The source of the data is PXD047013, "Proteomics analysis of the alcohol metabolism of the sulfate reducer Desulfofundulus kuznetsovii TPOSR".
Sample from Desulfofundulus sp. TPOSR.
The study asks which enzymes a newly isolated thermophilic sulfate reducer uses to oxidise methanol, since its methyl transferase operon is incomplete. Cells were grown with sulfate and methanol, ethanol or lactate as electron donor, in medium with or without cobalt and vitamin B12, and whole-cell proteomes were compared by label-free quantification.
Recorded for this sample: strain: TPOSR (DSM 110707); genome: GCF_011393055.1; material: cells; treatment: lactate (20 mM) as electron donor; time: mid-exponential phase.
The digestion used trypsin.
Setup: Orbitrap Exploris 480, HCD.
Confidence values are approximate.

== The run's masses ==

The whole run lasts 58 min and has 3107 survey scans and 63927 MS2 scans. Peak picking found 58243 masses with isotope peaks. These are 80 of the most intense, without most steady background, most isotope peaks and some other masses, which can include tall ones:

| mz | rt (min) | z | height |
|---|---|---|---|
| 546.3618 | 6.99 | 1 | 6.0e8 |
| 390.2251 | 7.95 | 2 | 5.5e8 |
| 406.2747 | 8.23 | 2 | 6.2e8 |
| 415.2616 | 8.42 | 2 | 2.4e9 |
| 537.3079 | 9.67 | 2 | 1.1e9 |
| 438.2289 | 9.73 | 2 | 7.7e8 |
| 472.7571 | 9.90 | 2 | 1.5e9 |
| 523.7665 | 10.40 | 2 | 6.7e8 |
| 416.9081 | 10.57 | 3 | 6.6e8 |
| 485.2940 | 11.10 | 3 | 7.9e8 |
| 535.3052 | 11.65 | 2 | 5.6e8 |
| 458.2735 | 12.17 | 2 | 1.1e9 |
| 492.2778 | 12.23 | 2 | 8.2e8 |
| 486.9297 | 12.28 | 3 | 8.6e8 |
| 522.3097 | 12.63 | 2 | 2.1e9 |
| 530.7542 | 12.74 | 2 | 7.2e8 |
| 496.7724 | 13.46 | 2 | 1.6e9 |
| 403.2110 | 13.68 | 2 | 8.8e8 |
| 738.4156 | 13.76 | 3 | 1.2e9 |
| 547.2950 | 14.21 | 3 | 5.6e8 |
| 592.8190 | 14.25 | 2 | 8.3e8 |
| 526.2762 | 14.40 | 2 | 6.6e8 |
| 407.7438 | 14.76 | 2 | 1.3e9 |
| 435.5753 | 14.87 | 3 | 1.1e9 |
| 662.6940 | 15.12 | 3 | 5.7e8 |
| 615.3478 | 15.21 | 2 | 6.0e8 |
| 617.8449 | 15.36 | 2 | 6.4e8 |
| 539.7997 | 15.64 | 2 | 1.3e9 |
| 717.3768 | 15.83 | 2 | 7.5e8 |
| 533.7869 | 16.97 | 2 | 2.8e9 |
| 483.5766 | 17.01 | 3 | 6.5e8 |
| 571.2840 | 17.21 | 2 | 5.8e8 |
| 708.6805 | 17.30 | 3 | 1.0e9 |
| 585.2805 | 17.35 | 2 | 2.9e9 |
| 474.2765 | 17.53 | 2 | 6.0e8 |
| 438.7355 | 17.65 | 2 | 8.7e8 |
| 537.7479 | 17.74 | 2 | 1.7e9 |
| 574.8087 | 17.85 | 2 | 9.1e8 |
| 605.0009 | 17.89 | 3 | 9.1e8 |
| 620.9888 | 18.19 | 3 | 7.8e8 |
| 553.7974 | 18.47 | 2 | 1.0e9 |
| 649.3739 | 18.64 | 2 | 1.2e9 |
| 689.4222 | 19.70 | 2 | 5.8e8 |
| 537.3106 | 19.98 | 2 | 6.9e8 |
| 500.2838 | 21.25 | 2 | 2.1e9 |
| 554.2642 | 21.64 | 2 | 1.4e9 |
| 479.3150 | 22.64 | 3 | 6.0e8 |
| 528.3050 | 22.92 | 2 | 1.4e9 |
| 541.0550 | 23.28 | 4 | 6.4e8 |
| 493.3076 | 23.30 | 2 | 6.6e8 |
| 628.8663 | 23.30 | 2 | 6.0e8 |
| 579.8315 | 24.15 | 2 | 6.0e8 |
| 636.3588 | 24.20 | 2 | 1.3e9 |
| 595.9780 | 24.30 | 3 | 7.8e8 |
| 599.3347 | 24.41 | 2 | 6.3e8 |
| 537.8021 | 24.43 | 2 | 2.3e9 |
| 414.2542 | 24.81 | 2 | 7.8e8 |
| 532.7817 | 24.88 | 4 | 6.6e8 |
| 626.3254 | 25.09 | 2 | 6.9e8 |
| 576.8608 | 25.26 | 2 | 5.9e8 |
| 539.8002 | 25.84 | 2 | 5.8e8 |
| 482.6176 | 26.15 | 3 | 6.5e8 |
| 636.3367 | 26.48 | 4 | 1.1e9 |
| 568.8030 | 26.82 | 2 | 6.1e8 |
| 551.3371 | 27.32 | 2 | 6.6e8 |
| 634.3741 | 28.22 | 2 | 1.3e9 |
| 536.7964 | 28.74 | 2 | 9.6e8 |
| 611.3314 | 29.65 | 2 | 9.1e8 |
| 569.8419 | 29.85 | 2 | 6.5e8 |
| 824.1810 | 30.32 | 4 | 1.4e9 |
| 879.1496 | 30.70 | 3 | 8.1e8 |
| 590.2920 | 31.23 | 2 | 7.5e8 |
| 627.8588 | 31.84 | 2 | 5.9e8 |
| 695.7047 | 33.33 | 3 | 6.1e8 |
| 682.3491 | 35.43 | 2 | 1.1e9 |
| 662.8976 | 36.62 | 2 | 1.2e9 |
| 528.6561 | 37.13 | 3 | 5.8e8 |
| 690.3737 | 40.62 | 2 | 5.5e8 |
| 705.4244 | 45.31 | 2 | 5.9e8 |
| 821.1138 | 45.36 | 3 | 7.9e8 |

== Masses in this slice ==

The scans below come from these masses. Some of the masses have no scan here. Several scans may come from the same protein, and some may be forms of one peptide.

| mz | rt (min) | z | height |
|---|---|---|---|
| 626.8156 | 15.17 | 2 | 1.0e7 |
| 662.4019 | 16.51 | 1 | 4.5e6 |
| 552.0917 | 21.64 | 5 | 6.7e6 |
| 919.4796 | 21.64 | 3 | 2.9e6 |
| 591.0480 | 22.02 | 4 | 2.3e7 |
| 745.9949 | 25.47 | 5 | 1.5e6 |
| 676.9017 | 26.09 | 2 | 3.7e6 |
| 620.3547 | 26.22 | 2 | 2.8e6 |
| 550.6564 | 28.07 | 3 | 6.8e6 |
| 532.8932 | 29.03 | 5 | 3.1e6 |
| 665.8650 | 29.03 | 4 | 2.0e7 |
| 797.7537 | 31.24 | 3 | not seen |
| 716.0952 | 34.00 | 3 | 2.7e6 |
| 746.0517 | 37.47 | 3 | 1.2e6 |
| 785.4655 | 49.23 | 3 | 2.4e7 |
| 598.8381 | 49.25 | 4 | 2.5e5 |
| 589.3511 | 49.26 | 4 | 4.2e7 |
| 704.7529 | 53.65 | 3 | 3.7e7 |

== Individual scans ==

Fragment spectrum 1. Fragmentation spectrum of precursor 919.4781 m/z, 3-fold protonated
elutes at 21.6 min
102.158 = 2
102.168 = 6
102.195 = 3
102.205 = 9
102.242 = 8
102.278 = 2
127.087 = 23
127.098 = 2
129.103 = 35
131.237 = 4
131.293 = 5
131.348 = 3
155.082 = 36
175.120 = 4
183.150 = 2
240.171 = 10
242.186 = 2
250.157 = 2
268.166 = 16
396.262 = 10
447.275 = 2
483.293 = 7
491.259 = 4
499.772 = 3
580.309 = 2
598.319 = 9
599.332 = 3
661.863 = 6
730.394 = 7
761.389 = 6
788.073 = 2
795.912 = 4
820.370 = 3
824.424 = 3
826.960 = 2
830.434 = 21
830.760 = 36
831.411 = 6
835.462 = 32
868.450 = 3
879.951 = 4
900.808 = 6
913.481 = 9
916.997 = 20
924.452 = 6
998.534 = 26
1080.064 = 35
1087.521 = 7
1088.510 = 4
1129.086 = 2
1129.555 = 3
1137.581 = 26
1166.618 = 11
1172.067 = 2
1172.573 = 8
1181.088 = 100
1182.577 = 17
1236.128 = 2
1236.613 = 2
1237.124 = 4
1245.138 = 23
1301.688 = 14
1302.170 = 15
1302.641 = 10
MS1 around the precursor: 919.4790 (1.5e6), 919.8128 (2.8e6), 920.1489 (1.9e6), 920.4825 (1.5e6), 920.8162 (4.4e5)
Interpreted peaks: no ion series assigned
Putative peptide: none found

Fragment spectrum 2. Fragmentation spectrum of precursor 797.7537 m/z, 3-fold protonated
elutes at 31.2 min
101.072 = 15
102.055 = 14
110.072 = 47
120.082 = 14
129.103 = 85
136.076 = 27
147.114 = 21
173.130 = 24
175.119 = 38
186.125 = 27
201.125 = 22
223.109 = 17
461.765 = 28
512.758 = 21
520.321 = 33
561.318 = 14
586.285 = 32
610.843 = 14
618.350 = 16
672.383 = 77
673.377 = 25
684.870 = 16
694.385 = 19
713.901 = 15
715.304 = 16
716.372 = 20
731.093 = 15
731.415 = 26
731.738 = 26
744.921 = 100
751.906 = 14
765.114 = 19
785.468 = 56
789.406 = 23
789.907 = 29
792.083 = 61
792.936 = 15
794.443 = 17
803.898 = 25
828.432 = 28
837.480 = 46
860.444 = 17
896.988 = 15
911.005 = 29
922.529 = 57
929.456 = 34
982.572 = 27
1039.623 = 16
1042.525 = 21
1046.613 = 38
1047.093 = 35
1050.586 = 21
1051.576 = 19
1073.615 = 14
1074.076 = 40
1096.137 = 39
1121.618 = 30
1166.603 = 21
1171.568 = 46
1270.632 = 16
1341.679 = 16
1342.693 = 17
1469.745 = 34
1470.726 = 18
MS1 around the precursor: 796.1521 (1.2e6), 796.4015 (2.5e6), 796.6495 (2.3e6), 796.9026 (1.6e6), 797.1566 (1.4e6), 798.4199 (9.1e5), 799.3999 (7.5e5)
Interpreted peaks: {"y1": 175.119, "y6": 672.383, "y7": 785.468, "y8": 922.529, "y8(2+)": 461.765, "y9": 1050.586, "y10": 1121.618, "y10(2+)": 561.318, "y11(2+)": 610.843, "b6": 715.304, "b9": 1042.525, "b10": 1171.568, "b10(2+)": 586.285, "b11": 1270.632, "b12": 1341.679, "b13": 1469.745, "b14(2+)": 803.898, "b15(2+)": 860.444, "b9-H2O(2+)": 512.758, "precursor-NH3(3+)": 792.083, "imm(Q)": 101.072, "imm(E)": 102.055, "imm(H)": 110.072, "b12 iso1": 1342.693}
Putative peptide: REGQEDLTLEVAQHLGNNIVR
How sure: good
Other possibilities: none
Protein: ATP synthase subunit beta (atpD, A0A1M6HP77, Desulfofundulus thermosubterraneus)

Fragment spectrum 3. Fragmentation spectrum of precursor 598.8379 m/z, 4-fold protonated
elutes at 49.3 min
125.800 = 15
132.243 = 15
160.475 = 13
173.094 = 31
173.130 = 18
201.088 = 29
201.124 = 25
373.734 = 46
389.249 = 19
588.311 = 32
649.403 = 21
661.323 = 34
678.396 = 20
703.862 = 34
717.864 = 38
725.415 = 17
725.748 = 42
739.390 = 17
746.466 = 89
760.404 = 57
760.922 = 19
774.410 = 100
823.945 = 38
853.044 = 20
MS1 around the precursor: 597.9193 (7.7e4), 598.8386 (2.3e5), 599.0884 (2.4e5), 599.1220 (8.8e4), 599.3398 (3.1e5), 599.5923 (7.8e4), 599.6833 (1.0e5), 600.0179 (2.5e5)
Interpreted peaks: {"y4": 389.249, "y6": 649.403, "y7": 746.466, "y7(2+)": 373.734, "b2": 201.088, "b12(2+)": 661.323, "b13(2+)": 717.864, "b14(2+)": 774.410, "b15(2+)": 823.945, "a2": 173.094}
Putative peptide: AEQLETGLKVVDLLVPFLKGGK with a calcium ion in place of two protons (+37.947 Da) (unlocalised)
How sure: tentative
Other possibilities: none
Protein: ATP synthase subunit beta (atpD, A0A1M6HP77, Desulfofundulus thermosubterraneus), if the peptide is right

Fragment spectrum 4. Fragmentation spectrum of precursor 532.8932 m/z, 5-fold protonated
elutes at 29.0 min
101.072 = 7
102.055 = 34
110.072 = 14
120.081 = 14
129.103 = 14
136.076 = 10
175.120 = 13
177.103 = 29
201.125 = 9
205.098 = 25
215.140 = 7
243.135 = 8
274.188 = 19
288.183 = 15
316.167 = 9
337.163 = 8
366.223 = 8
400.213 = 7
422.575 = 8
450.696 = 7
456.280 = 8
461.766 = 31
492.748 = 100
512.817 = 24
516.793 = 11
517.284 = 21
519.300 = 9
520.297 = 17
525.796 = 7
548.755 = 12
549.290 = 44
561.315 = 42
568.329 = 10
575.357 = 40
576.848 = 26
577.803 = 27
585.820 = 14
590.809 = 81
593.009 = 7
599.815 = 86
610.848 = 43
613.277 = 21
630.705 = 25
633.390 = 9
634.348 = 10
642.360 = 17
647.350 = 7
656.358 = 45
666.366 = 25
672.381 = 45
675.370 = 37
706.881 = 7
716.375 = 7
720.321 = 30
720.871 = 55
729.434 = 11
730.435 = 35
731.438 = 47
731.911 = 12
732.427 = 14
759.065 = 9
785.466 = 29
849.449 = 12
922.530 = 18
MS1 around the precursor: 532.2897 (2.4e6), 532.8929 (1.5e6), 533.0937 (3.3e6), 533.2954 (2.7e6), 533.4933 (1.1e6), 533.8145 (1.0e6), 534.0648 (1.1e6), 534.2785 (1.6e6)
Relative to scan 2, the neutral mass is about 269.19 Da heavier. The peaks in common include that scan's y1, y6, y7, y8, y8(2+), y10(2+) and y11(2+).
Interpreted peaks: {"y1": 175.120, "y2": 274.188, "y6": 672.381, "y7": 785.466, "y8": 922.530, "y8(2+)": 461.766, "y9(2+)": 525.796, "y10(2+)": 561.315, "y11(2+)": 610.848, "y12(2+)": 675.370, "y13(2+)": 731.911, "b8(2+)": 492.748, "b9(2+)": 549.290, "b10(2+)": 599.815, "b10(3+)": 400.213, "b11(2+)": 656.358, "y9-NH3(2+)": 517.284, "y12-H2O(2+)": 666.366, "b10-H2O(2+)": 590.809, "b11-H2O(2+)": 647.350, "LT internal": 215.140, "LE internal": 243.135, "AQH internal": 337.163, "imm(Q)": 101.072, "imm(E)": 102.055, "imm(H)": 110.072}
Putative peptide: IRREGQEDLTLEVAQHLGNNIVR
How sure: firm
Other possibilities: none
Protein: ATP synthase subunit beta (atpD, A0A1M6HP77, Desulfofundulus thermosubterraneus)

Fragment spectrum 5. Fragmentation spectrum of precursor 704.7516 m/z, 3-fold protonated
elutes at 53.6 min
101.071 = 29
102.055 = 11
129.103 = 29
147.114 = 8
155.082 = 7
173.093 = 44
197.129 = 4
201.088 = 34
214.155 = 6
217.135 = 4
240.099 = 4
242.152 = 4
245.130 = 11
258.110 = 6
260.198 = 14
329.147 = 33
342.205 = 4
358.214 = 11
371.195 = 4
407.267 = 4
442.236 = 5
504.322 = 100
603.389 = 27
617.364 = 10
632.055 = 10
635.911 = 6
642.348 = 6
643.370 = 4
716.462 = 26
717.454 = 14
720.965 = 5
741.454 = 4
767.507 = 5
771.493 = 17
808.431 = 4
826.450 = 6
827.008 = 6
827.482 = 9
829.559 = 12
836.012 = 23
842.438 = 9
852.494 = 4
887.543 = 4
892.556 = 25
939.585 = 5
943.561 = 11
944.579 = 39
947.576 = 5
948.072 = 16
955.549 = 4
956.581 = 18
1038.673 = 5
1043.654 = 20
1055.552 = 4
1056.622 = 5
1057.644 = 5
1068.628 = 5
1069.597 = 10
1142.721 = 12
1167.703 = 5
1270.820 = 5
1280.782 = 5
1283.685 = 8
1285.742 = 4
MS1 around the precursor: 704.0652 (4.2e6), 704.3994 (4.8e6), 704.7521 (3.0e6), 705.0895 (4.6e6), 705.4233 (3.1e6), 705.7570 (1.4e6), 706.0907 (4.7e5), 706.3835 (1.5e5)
Interpreted peaks: {"y1": 147.114, "y2": 260.198, "y3": 407.267, "y4": 504.322, "y5": 603.389, "y7": 829.559, "y8": 944.579, "y9": 1043.654, "y10": 1142.721, "y11": 1270.820, "y11(2+)": 635.911, "y13(2+)": 720.965, "y14(2+)": 771.493, "y15(2+)": 836.012, "y16(2+)": 892.556, "y17(2+)": 956.581, "b2": 201.088, "b3": 329.147, "b4": 442.236, "b8": 842.438, "b10": 1069.597, "b12": 1283.685, "b12(2+)": 642.348, "y1-H2O": 129.103, "y15-H2O(2+)": 827.008, "y17-H2O(2+)": 947.576, "y17-NH3(2+)": 948.072, "a2": 173.093, "precursor(2+)": 1056.622, "VP internal": 197.129, "QL-CO internal": 214.155, "PF-CO internal": 217.135, "EQ-H2O internal": 240.099, "QL internal": 242.152, "PF internal": 245.130, "EQ internal": 258.110, "DLL internal": 342.205, "PFL internal": 358.214, "EQL internal": 371.195, "imm(Q)": 101.071, "imm(E)": 102.055}
Putative peptide: AEQLETGLKVVDLLVPFLK
How sure: firm
Other possibilities: none
Protein: ATP synthase subunit beta (atpD, A0A1M6HP77, Desulfofundulus thermosubterraneus)

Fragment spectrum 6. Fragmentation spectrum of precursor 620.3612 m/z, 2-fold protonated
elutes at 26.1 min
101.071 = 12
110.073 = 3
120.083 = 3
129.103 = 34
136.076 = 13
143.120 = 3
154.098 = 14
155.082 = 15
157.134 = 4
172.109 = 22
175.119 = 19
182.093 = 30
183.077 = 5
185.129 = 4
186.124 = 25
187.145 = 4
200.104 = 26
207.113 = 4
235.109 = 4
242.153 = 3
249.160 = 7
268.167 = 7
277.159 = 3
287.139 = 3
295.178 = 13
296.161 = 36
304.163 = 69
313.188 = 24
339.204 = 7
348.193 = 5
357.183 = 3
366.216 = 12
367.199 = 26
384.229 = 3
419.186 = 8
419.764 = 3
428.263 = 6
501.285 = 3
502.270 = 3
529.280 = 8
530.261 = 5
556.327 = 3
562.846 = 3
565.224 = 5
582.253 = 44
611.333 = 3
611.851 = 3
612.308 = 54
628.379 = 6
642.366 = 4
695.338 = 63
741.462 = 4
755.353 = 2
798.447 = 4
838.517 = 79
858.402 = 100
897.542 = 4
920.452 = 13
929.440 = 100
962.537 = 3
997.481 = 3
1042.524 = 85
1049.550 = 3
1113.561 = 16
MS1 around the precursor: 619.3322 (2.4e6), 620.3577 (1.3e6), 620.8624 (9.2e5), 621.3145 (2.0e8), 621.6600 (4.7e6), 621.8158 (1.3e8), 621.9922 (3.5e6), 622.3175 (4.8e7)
Interpreted peaks: {"y1": 175.119, "y4": 428.263, "y6": 628.379, "y7": 741.462, "y8": 838.517, "y8(2+)": 419.764, "y11(2+)": 562.846, "b7-H2O(2+)": 348.193}
Putative peptide: DTGKPITVPVGR
How sure: fair
Other possibilities: none
Protein: ATP synthase subunit beta (atpD, A0A1M6HP77, Desulfofundulus thermosubterraneus), if the peptide is right

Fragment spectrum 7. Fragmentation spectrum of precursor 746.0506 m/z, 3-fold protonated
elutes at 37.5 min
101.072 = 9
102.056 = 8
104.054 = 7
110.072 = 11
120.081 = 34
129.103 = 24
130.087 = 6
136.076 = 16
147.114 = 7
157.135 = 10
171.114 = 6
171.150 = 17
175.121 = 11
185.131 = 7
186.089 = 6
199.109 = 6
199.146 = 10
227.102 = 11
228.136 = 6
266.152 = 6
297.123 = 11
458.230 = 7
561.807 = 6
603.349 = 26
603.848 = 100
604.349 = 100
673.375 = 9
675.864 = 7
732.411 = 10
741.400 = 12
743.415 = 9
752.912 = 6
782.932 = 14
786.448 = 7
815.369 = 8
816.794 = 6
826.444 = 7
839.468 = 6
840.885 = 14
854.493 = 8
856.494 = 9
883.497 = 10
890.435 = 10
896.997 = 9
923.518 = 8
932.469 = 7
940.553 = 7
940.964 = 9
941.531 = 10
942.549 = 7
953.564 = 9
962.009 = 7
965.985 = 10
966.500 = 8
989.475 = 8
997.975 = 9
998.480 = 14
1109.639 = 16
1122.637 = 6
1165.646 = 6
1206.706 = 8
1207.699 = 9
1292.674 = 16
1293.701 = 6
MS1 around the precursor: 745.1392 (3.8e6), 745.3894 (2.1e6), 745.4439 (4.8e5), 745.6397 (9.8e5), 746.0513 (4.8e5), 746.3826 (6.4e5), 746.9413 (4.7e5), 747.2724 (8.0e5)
Interpreted peaks: {"y1": 175.121, "y6": 673.375, "y7": 786.448, "y8": 923.518, "y10(2+)": 561.807, "y12(2+)": 675.864, "y13(2+)": 732.411, "y14(2+)": 782.932, "y15(2+)": 839.468, "y16(2+)": 896.997, "b3-H2O": 297.123, "a1": 102.056, "imm(Q)": 101.072, "imm(H)": 110.072}
Putative peptide: EGQEDLTLEVAQHLGNN(deam)IVR
How sure: tentative
Other possibilities: EGQEDLTLEVAQHLGN(deam)NIVR, tentative
Protein: ATP synthase subunit beta (atpD, A0A1M6HP77, Desulfofundulus thermosubterraneus)

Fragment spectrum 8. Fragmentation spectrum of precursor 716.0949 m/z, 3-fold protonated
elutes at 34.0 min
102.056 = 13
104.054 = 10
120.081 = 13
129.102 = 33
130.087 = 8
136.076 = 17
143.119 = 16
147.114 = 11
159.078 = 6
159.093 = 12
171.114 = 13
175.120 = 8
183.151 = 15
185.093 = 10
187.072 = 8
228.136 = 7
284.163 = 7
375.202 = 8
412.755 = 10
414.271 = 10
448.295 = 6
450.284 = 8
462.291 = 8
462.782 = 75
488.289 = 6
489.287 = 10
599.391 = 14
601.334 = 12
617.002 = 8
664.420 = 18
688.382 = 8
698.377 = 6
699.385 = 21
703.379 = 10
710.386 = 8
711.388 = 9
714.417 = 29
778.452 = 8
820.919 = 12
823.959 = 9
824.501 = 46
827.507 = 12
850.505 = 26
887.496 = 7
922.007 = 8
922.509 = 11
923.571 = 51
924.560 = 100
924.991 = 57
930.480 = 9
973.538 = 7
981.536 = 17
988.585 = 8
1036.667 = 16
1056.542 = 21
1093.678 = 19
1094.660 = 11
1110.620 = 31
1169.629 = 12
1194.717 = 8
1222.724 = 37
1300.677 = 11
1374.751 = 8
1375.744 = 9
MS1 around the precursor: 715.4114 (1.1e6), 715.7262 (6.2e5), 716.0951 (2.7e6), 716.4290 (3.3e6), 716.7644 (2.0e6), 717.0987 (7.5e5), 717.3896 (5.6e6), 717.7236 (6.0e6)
Interpreted peaks: {"y1": 147.114, "y4": 414.271, "y6": 599.391, "y7": 714.417, "y8": 827.507, "y9": 924.560, "y9(2+)": 462.782, "y11": 1110.620, "y19(2+)": 988.585, "b2": 171.114, "b8": 824.501, "b8(2+)": 412.755, "b9": 923.571, "b9(2+)": 462.291, "b10": 1036.667, "b11": 1093.678, "b12": 1222.724, "y1-H2O": 129.102, "y1-NH3": 130.087, "a2": 143.119, "GE-CO internal": 159.078, "GE internal": 187.072, "imm(E)": 102.056}
Putative peptide: AVLGRLVDVLGEPIDGKGPIK
How sure: firm
Other possibilities: none
Protein: ATP synthase subunit beta (atpD, A0A1M6HP77, Desulfofundulus thermosubterraneus)

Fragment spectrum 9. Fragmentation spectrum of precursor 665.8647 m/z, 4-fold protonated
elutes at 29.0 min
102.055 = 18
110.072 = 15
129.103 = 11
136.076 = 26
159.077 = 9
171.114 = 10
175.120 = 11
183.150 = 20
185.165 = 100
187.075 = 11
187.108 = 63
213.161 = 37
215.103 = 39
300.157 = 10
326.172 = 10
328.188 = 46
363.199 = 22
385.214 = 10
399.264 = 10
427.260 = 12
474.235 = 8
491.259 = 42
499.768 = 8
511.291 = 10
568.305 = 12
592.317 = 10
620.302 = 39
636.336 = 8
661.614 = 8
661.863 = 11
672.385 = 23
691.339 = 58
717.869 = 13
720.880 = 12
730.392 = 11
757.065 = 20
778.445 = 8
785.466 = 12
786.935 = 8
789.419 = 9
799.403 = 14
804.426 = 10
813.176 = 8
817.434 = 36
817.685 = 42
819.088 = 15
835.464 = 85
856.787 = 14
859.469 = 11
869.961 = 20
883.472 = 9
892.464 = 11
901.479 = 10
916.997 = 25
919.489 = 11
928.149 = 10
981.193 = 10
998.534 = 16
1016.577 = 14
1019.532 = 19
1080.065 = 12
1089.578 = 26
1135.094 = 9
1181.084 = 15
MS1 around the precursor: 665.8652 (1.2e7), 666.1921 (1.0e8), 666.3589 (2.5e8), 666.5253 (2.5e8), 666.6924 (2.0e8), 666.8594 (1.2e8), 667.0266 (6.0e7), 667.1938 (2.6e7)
The same neutral mass as scan 4, at another charge and at about the same time. Shared peaks include scan 4's y1, y6 and y7.
Interpreted peaks: {"y1": 175.120, "y6": 672.385, "y7": 785.466, "b12(2+)": 720.880, "b15(2+)": 869.961, "imm(E)": 102.055, "imm(H)": 110.072}
Putative peptide: IRREGQEDLTLEVAQHLGNNIVR
How sure: tentative
Other possibilities: none
Protein: ATP synthase subunit beta (atpD, A0A1M6HP77, Desulfofundulus thermosubterraneus), if the peptide is right

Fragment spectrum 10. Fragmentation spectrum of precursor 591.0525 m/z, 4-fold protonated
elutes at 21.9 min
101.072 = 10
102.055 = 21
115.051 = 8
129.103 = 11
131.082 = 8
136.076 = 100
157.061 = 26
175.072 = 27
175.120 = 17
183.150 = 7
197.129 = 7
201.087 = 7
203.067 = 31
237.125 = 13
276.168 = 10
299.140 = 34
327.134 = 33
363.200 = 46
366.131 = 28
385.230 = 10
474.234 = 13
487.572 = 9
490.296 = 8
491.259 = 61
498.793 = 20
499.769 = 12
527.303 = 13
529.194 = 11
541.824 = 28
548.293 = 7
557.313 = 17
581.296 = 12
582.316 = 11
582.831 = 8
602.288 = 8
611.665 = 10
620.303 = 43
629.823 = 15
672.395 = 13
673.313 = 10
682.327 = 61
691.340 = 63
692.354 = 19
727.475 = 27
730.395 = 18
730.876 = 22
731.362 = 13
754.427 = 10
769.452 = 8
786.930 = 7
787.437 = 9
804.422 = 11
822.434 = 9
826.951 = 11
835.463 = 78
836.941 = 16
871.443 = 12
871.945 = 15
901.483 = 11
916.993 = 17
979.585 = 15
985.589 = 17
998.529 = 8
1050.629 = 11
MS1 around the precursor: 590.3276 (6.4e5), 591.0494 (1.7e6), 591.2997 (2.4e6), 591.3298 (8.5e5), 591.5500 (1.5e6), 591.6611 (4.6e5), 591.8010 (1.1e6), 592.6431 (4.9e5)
Interpreted peaks: no ion series assigned
Putative peptide: no confident match

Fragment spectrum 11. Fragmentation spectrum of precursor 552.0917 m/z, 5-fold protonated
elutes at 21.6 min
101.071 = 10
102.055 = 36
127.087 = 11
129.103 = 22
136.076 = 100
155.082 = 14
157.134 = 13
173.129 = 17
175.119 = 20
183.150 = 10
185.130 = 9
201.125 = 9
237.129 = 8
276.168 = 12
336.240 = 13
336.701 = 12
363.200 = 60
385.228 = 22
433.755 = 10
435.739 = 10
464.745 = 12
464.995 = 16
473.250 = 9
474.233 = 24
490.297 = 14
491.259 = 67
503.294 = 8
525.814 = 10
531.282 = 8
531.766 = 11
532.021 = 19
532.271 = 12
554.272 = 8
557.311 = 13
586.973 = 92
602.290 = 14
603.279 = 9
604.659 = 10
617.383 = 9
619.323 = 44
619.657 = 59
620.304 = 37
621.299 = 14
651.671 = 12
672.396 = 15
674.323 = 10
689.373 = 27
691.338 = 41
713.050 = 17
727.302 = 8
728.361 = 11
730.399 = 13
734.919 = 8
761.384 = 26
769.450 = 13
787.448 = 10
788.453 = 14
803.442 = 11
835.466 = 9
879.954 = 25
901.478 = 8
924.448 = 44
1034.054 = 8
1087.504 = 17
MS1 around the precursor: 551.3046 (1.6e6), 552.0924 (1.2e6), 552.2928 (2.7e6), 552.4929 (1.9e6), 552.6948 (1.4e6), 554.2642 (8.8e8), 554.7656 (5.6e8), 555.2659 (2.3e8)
Interpreted peaks: {"y1": 175.119, "y2": 276.168, "y3": 363.200, "y4": 491.259, "y5": 620.304, "y6": 691.338, "y8": 901.478, "y13(2+)": 730.399, "y15(2+)": 835.466, "y15(3+)": 557.311, "b7": 761.384, "b8": 924.448, "b9": 1087.504, "b15(2+)": 879.954, "b15(3+)": 586.973, "b16(3+)": 619.323, "b17(3+)": 651.671, "b18(3+)": 689.373, "b19(3+)": 713.050, "y4-H2O": 473.250, "y4-NH3": 474.233, "y4-H2O(2+)": 237.129, "y5-H2O": 602.290, "y5-NH3": 603.279, "LA-CO internal": 157.134, "LA internal": 185.130, "PIHRPA internal": 672.396, "imm(Q)": 101.071, "imm(E)": 102.055, "imm(Y)": 136.076, "b16(3+) iso1": 619.657}
Putative peptide: GP(ox)IKSDFYYPIHRPAPPLAEQSTR
How sure: speculative
Other possibilities: none
Protein: ATP synthase subunit beta (atpD, A0A1M6HP77, Desulfofundulus thermosubterraneus), if the peptide is right

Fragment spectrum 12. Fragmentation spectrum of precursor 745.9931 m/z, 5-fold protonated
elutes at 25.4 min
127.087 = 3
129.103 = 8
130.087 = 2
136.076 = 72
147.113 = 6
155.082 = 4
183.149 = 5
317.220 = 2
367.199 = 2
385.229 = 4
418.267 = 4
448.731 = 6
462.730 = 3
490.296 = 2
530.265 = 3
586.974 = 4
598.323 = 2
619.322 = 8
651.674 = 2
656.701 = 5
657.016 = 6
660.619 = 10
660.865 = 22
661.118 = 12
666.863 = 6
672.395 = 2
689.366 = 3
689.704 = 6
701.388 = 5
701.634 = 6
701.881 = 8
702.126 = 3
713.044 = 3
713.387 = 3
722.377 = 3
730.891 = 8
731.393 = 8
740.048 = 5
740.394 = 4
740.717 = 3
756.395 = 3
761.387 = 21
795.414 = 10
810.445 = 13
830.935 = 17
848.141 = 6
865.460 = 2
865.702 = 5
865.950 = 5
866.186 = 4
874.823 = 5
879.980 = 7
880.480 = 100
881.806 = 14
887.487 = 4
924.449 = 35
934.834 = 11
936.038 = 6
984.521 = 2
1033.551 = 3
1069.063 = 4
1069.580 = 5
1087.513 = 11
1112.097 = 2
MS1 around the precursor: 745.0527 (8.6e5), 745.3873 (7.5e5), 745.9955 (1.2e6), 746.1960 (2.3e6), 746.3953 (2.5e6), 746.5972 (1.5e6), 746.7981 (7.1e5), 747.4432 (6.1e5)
Interpreted peaks: no ion series assigned
Putative peptide: no confident match

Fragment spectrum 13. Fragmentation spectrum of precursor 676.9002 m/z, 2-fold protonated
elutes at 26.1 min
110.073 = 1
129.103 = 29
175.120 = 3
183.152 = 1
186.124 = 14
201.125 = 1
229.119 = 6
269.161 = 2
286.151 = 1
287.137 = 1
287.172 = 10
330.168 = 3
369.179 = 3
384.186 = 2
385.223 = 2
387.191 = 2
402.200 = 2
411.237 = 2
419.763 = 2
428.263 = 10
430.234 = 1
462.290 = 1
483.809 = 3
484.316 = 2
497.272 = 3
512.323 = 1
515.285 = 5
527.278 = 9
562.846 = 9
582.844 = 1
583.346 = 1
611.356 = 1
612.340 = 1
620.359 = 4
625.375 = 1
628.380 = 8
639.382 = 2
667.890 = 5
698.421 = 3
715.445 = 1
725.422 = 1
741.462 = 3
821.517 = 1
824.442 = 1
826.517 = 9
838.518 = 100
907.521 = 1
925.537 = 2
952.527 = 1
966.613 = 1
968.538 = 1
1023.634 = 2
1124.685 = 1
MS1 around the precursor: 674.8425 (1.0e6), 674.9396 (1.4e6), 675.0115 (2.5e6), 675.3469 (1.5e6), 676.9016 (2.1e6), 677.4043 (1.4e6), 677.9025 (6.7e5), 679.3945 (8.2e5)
Interpreted peaks: {"y1": 175.120, "y4": 428.263, "y6": 628.380, "y7": 741.462, "y8": 838.518, "y8(2+)": 419.763, "y9": 966.613, "y9(2+)": 483.809, "y10": 1023.634, "y10(2+)": 512.323, "y11": 1124.685, "y11(2+)": 562.846, "y12(2+)": 620.359, "b2": 229.119, "b3": 330.168, "b4": 387.191, "b5": 515.285, "b6": 612.340, "b7": 725.422, "b9": 925.537, "y4-NH3": 411.237, "y6-NH3": 611.356, "b4-H2O": 369.179, "b5-H2O": 497.272, "b9-H2O": 907.521, "a2": 201.125, "precursor-H2O(2+)": 667.890, "GK internal": 186.124, "TGK-H2O internal": 269.161, "TGK internal": 287.172, "DTGK internal": 402.200}
Putative peptide: IDTGKPITVPVGR
How sure: firm
Other possibilities: none
Protein: ATP synthase subunit beta (atpD, A0A1M6HP77, Desulfofundulus thermosubterraneus)

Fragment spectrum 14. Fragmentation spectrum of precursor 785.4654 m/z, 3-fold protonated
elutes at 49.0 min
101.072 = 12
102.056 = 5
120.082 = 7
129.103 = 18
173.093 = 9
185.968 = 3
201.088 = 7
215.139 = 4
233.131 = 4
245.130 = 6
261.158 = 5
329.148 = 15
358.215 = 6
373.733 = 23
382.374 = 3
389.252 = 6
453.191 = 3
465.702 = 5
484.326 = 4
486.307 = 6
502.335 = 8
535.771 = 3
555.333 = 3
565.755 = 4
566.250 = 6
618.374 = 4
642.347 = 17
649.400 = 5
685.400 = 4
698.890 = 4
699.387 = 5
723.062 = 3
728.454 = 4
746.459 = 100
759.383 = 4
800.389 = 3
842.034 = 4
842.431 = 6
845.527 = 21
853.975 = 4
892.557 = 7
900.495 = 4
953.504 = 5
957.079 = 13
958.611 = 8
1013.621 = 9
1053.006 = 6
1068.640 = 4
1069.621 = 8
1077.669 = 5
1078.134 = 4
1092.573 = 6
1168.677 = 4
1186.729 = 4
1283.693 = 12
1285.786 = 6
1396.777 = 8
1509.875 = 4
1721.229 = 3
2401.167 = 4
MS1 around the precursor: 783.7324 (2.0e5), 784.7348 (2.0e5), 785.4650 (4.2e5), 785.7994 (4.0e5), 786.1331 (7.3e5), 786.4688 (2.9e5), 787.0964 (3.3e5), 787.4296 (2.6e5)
Compared with scan 5, the neutral mass is about 242.14 Da heavier. Recurring here: scan 5's b2, b3, b8, b12 and b12(2+). Shifted by that mass: that scan's y1 to 389.252 (y4 here), y2 to 502.335 (y5 here), y3 to 649.400 (y6 here), y4 to 746.459 (y7 here), y5 to 845.527 (y8 here).
Interpreted peaks: {"y3": 261.158, "y4": 389.252, "y5": 502.335, "y6": 649.400, "y7": 746.459, "y7(2+)": 373.733, "y8": 845.527, "y9": 958.611, "y11": 1186.729, "y12": 1285.786, "y16(2+)": 842.034, "y17(2+)": 892.557, "y18(2+)": 957.079, "y19(2+)": 1013.621, "y20(2+)": 1077.669, "b2": 201.088, "b3": 329.148, "b8": 842.431, "b11": 1168.677, "b12": 1283.693, "b12(2+)": 642.347, "b13": 1396.777, "b13(2+)": 698.890, "b14": 1509.875, "y1-H2O": 129.103, "y20-H2O(2+)": 1068.640, "b9-NH3": 953.504, "a2": 173.093, "PF internal": 245.130, "PFL internal": 358.215, "PFLK internal": 486.307, "imm(Q)": 101.072, "imm(E)": 102.056, "imm(F)": 120.082, "b13(2+) iso1": 699.387}
Putative peptide: AEQLETGLKVVDLLVPFLKGGK
How sure: firm
Other possibilities: none
Protein: ATP synthase subunit beta (atpD, A0A1M6HP77, Desulfofundulus thermosubterraneus)

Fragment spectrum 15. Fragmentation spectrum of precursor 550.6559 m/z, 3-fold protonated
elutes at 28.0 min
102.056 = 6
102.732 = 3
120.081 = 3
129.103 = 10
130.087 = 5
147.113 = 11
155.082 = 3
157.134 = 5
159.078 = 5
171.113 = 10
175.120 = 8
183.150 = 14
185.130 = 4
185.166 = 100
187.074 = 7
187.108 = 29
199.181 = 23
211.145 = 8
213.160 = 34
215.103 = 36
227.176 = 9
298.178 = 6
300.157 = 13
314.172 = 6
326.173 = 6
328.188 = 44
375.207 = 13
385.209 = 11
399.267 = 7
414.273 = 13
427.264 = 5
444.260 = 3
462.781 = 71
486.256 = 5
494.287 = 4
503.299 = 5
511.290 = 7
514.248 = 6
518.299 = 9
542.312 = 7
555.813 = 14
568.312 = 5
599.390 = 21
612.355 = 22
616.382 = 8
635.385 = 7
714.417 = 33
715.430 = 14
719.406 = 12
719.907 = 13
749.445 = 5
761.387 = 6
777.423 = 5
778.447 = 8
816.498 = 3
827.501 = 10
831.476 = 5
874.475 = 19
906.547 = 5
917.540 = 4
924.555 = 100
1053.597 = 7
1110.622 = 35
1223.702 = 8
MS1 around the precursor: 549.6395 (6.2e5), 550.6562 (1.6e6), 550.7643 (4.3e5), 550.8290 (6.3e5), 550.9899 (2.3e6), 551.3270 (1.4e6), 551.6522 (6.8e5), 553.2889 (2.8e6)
Against scan 8, this peptide measures about 496.32 Da lighter. Recurring here: that scan's y1, y4, y6, y7, y8, y9, y9(2+) and y11. Shifted by that mass: that scan's b8 to 328.188 (b3 here).
Interpreted peaks: {"y1": 147.113, "y4": 414.273, "y6": 599.390, "y7": 714.417, "y8": 827.501, "y9": 924.555, "y9(2+)": 462.781, "y10": 1053.597, "y11": 1110.622, "y11(2+)": 555.813, "y12": 1223.702, "y12(2+)": 612.355, "y14(2+)": 719.406, "b2": 213.160, "b3": 328.188, "y1-H2O": 129.103, "y1-NH3": 130.087, "y9-H2O": 906.547, "y10-H2O(2+)": 518.299, "a2": 185.166, "GP internal": 155.082, "LG internal": 171.113, "PI-CO internal": 183.150, "VD-CO internal": 187.108, "PI internal": 211.145, "VD internal": 215.103, "LGE internal": 300.157, "VDV internal": 314.172, "PID internal": 326.173, "DVLG internal": 385.209, "PIDGK internal": 511.290, "PIDGKG internal": 568.312, "imm(E)": 102.056, "y14(2+) iso1": 719.907}
Putative peptide: LVDVLGEPIDGKGPIK
How sure: firm
Other possibilities: none
Protein: ATP synthase subunit beta (atpD, A0A1M6HP77, Desulfofundulus thermosubterraneus)

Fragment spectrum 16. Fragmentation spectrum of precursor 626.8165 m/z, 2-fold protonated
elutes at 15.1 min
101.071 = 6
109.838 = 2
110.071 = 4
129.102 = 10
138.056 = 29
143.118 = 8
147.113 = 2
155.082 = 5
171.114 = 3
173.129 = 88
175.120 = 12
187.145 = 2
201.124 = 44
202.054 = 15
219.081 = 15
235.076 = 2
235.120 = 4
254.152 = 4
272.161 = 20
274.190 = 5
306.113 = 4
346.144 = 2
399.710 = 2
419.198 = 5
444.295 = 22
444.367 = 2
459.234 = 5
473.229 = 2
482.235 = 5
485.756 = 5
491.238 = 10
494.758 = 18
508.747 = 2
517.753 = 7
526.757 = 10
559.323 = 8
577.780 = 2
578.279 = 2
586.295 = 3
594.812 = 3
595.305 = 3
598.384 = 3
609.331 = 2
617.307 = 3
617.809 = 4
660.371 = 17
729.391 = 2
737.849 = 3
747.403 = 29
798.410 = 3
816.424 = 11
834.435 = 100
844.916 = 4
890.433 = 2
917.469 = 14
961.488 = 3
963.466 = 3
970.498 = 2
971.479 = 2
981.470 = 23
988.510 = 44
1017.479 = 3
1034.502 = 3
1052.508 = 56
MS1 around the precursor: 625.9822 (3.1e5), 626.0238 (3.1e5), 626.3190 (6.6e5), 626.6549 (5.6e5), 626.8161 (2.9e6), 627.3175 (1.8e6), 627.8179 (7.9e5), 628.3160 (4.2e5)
Interpreted peaks: {"y1": 175.120, "y2": 274.190, "y4": 444.295, "y5": 559.323, "y6": 660.371, "y7": 747.403, "y8": 834.435, "y9": 981.470, "y9(2+)": 491.238, "y10": 1052.508, "y10(2+)": 526.757, "b2": 201.124, "b3": 272.161, "b4": 419.198, "y7-H2O": 729.391, "y8-H2O": 816.424, "y9-CH4SO": 917.469, "y9-H2O": 963.466, "y9-H2O(2+)": 482.235, "y10-CH4SO": 988.510, "y10-H2O": 1034.502, "y10-CH4SO(2+)": 494.758, "y10-H2O(2+)": 517.753, "b3-H2O": 254.152, "a2": 173.129, "precursor-H2O(2+)": 617.809, "VA-CO internal": 143.118, "VA internal": 171.114, "AM(ox) internal": 219.081, "M(ox)S internal": 235.076, "AM(ox)S internal": 306.113}
Putative peptide: TVAM(ox)SSTDGLVR
How sure: firm
Other possibilities: none
Protein: ATP synthase subunit beta (atpD, A0A1M6HP77, Desulfofundulus thermosubterraneus)

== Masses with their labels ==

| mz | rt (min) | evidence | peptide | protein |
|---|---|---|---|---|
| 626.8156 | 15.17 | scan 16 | TVAM(ox)SSTDGLVR | atpD |
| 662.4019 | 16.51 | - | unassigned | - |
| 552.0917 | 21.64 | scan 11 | GP(ox)IKSDFYYPIHRPAPPLAEQSTR (only a guess) | atpD, if the peptide is right |
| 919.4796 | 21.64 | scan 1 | unassigned | - |
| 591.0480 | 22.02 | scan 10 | unassigned | - |
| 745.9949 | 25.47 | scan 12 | unassigned | - |
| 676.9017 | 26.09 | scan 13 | IDTGKPITVPVGR | atpD |
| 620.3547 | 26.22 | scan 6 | DTGKPITVPVGR (uncertain) | atpD, if the peptide is right |
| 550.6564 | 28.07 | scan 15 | LVDVLGEPIDGKGPIK | atpD |
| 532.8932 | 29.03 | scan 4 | IRREGQEDLTLEVAQHLGNNIVR | atpD |
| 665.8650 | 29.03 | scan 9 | IRREGQEDLTLEVAQHLGNNIVR (uncertain) | atpD, if the peptide is right |
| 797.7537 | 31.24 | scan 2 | REGQEDLTLEVAQHLGNNIVR | atpD |
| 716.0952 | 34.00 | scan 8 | AVLGRLVDVLGEPIDGKGPIK | atpD |
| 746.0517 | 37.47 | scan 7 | EGQEDLTLEVAQHLGNN(deam)IVR (site uncertain) | atpD |
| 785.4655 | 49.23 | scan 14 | AEQLETGLKVVDLLVPFLKGGK | atpD |
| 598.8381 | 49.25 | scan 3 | AEQLETGLKVVDLLVPFLKGGK with a calcium ion in place of two protons (+37.947 Da); the site is not settled (only a guess) | atpD, if the peptide is right |
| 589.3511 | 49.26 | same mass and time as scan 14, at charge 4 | AEQLETGLKVVDLLVPFLKGGK | atpD |
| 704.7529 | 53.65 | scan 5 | AEQLETGLKVVDLLVPFLK | atpD |

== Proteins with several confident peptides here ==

- Scans 2, 4, 5, 7, 8, 13, 14, 15 and 16: 9 peptides of ATP synthase subunit beta (atpD, A0A1M6HP77, Desulfofundulus thermosubterraneus). These scans cover residues 32-66, 71-104 and 125-146 of its 467 residues. Scans 3, 6, 9 and 11 may belong here too.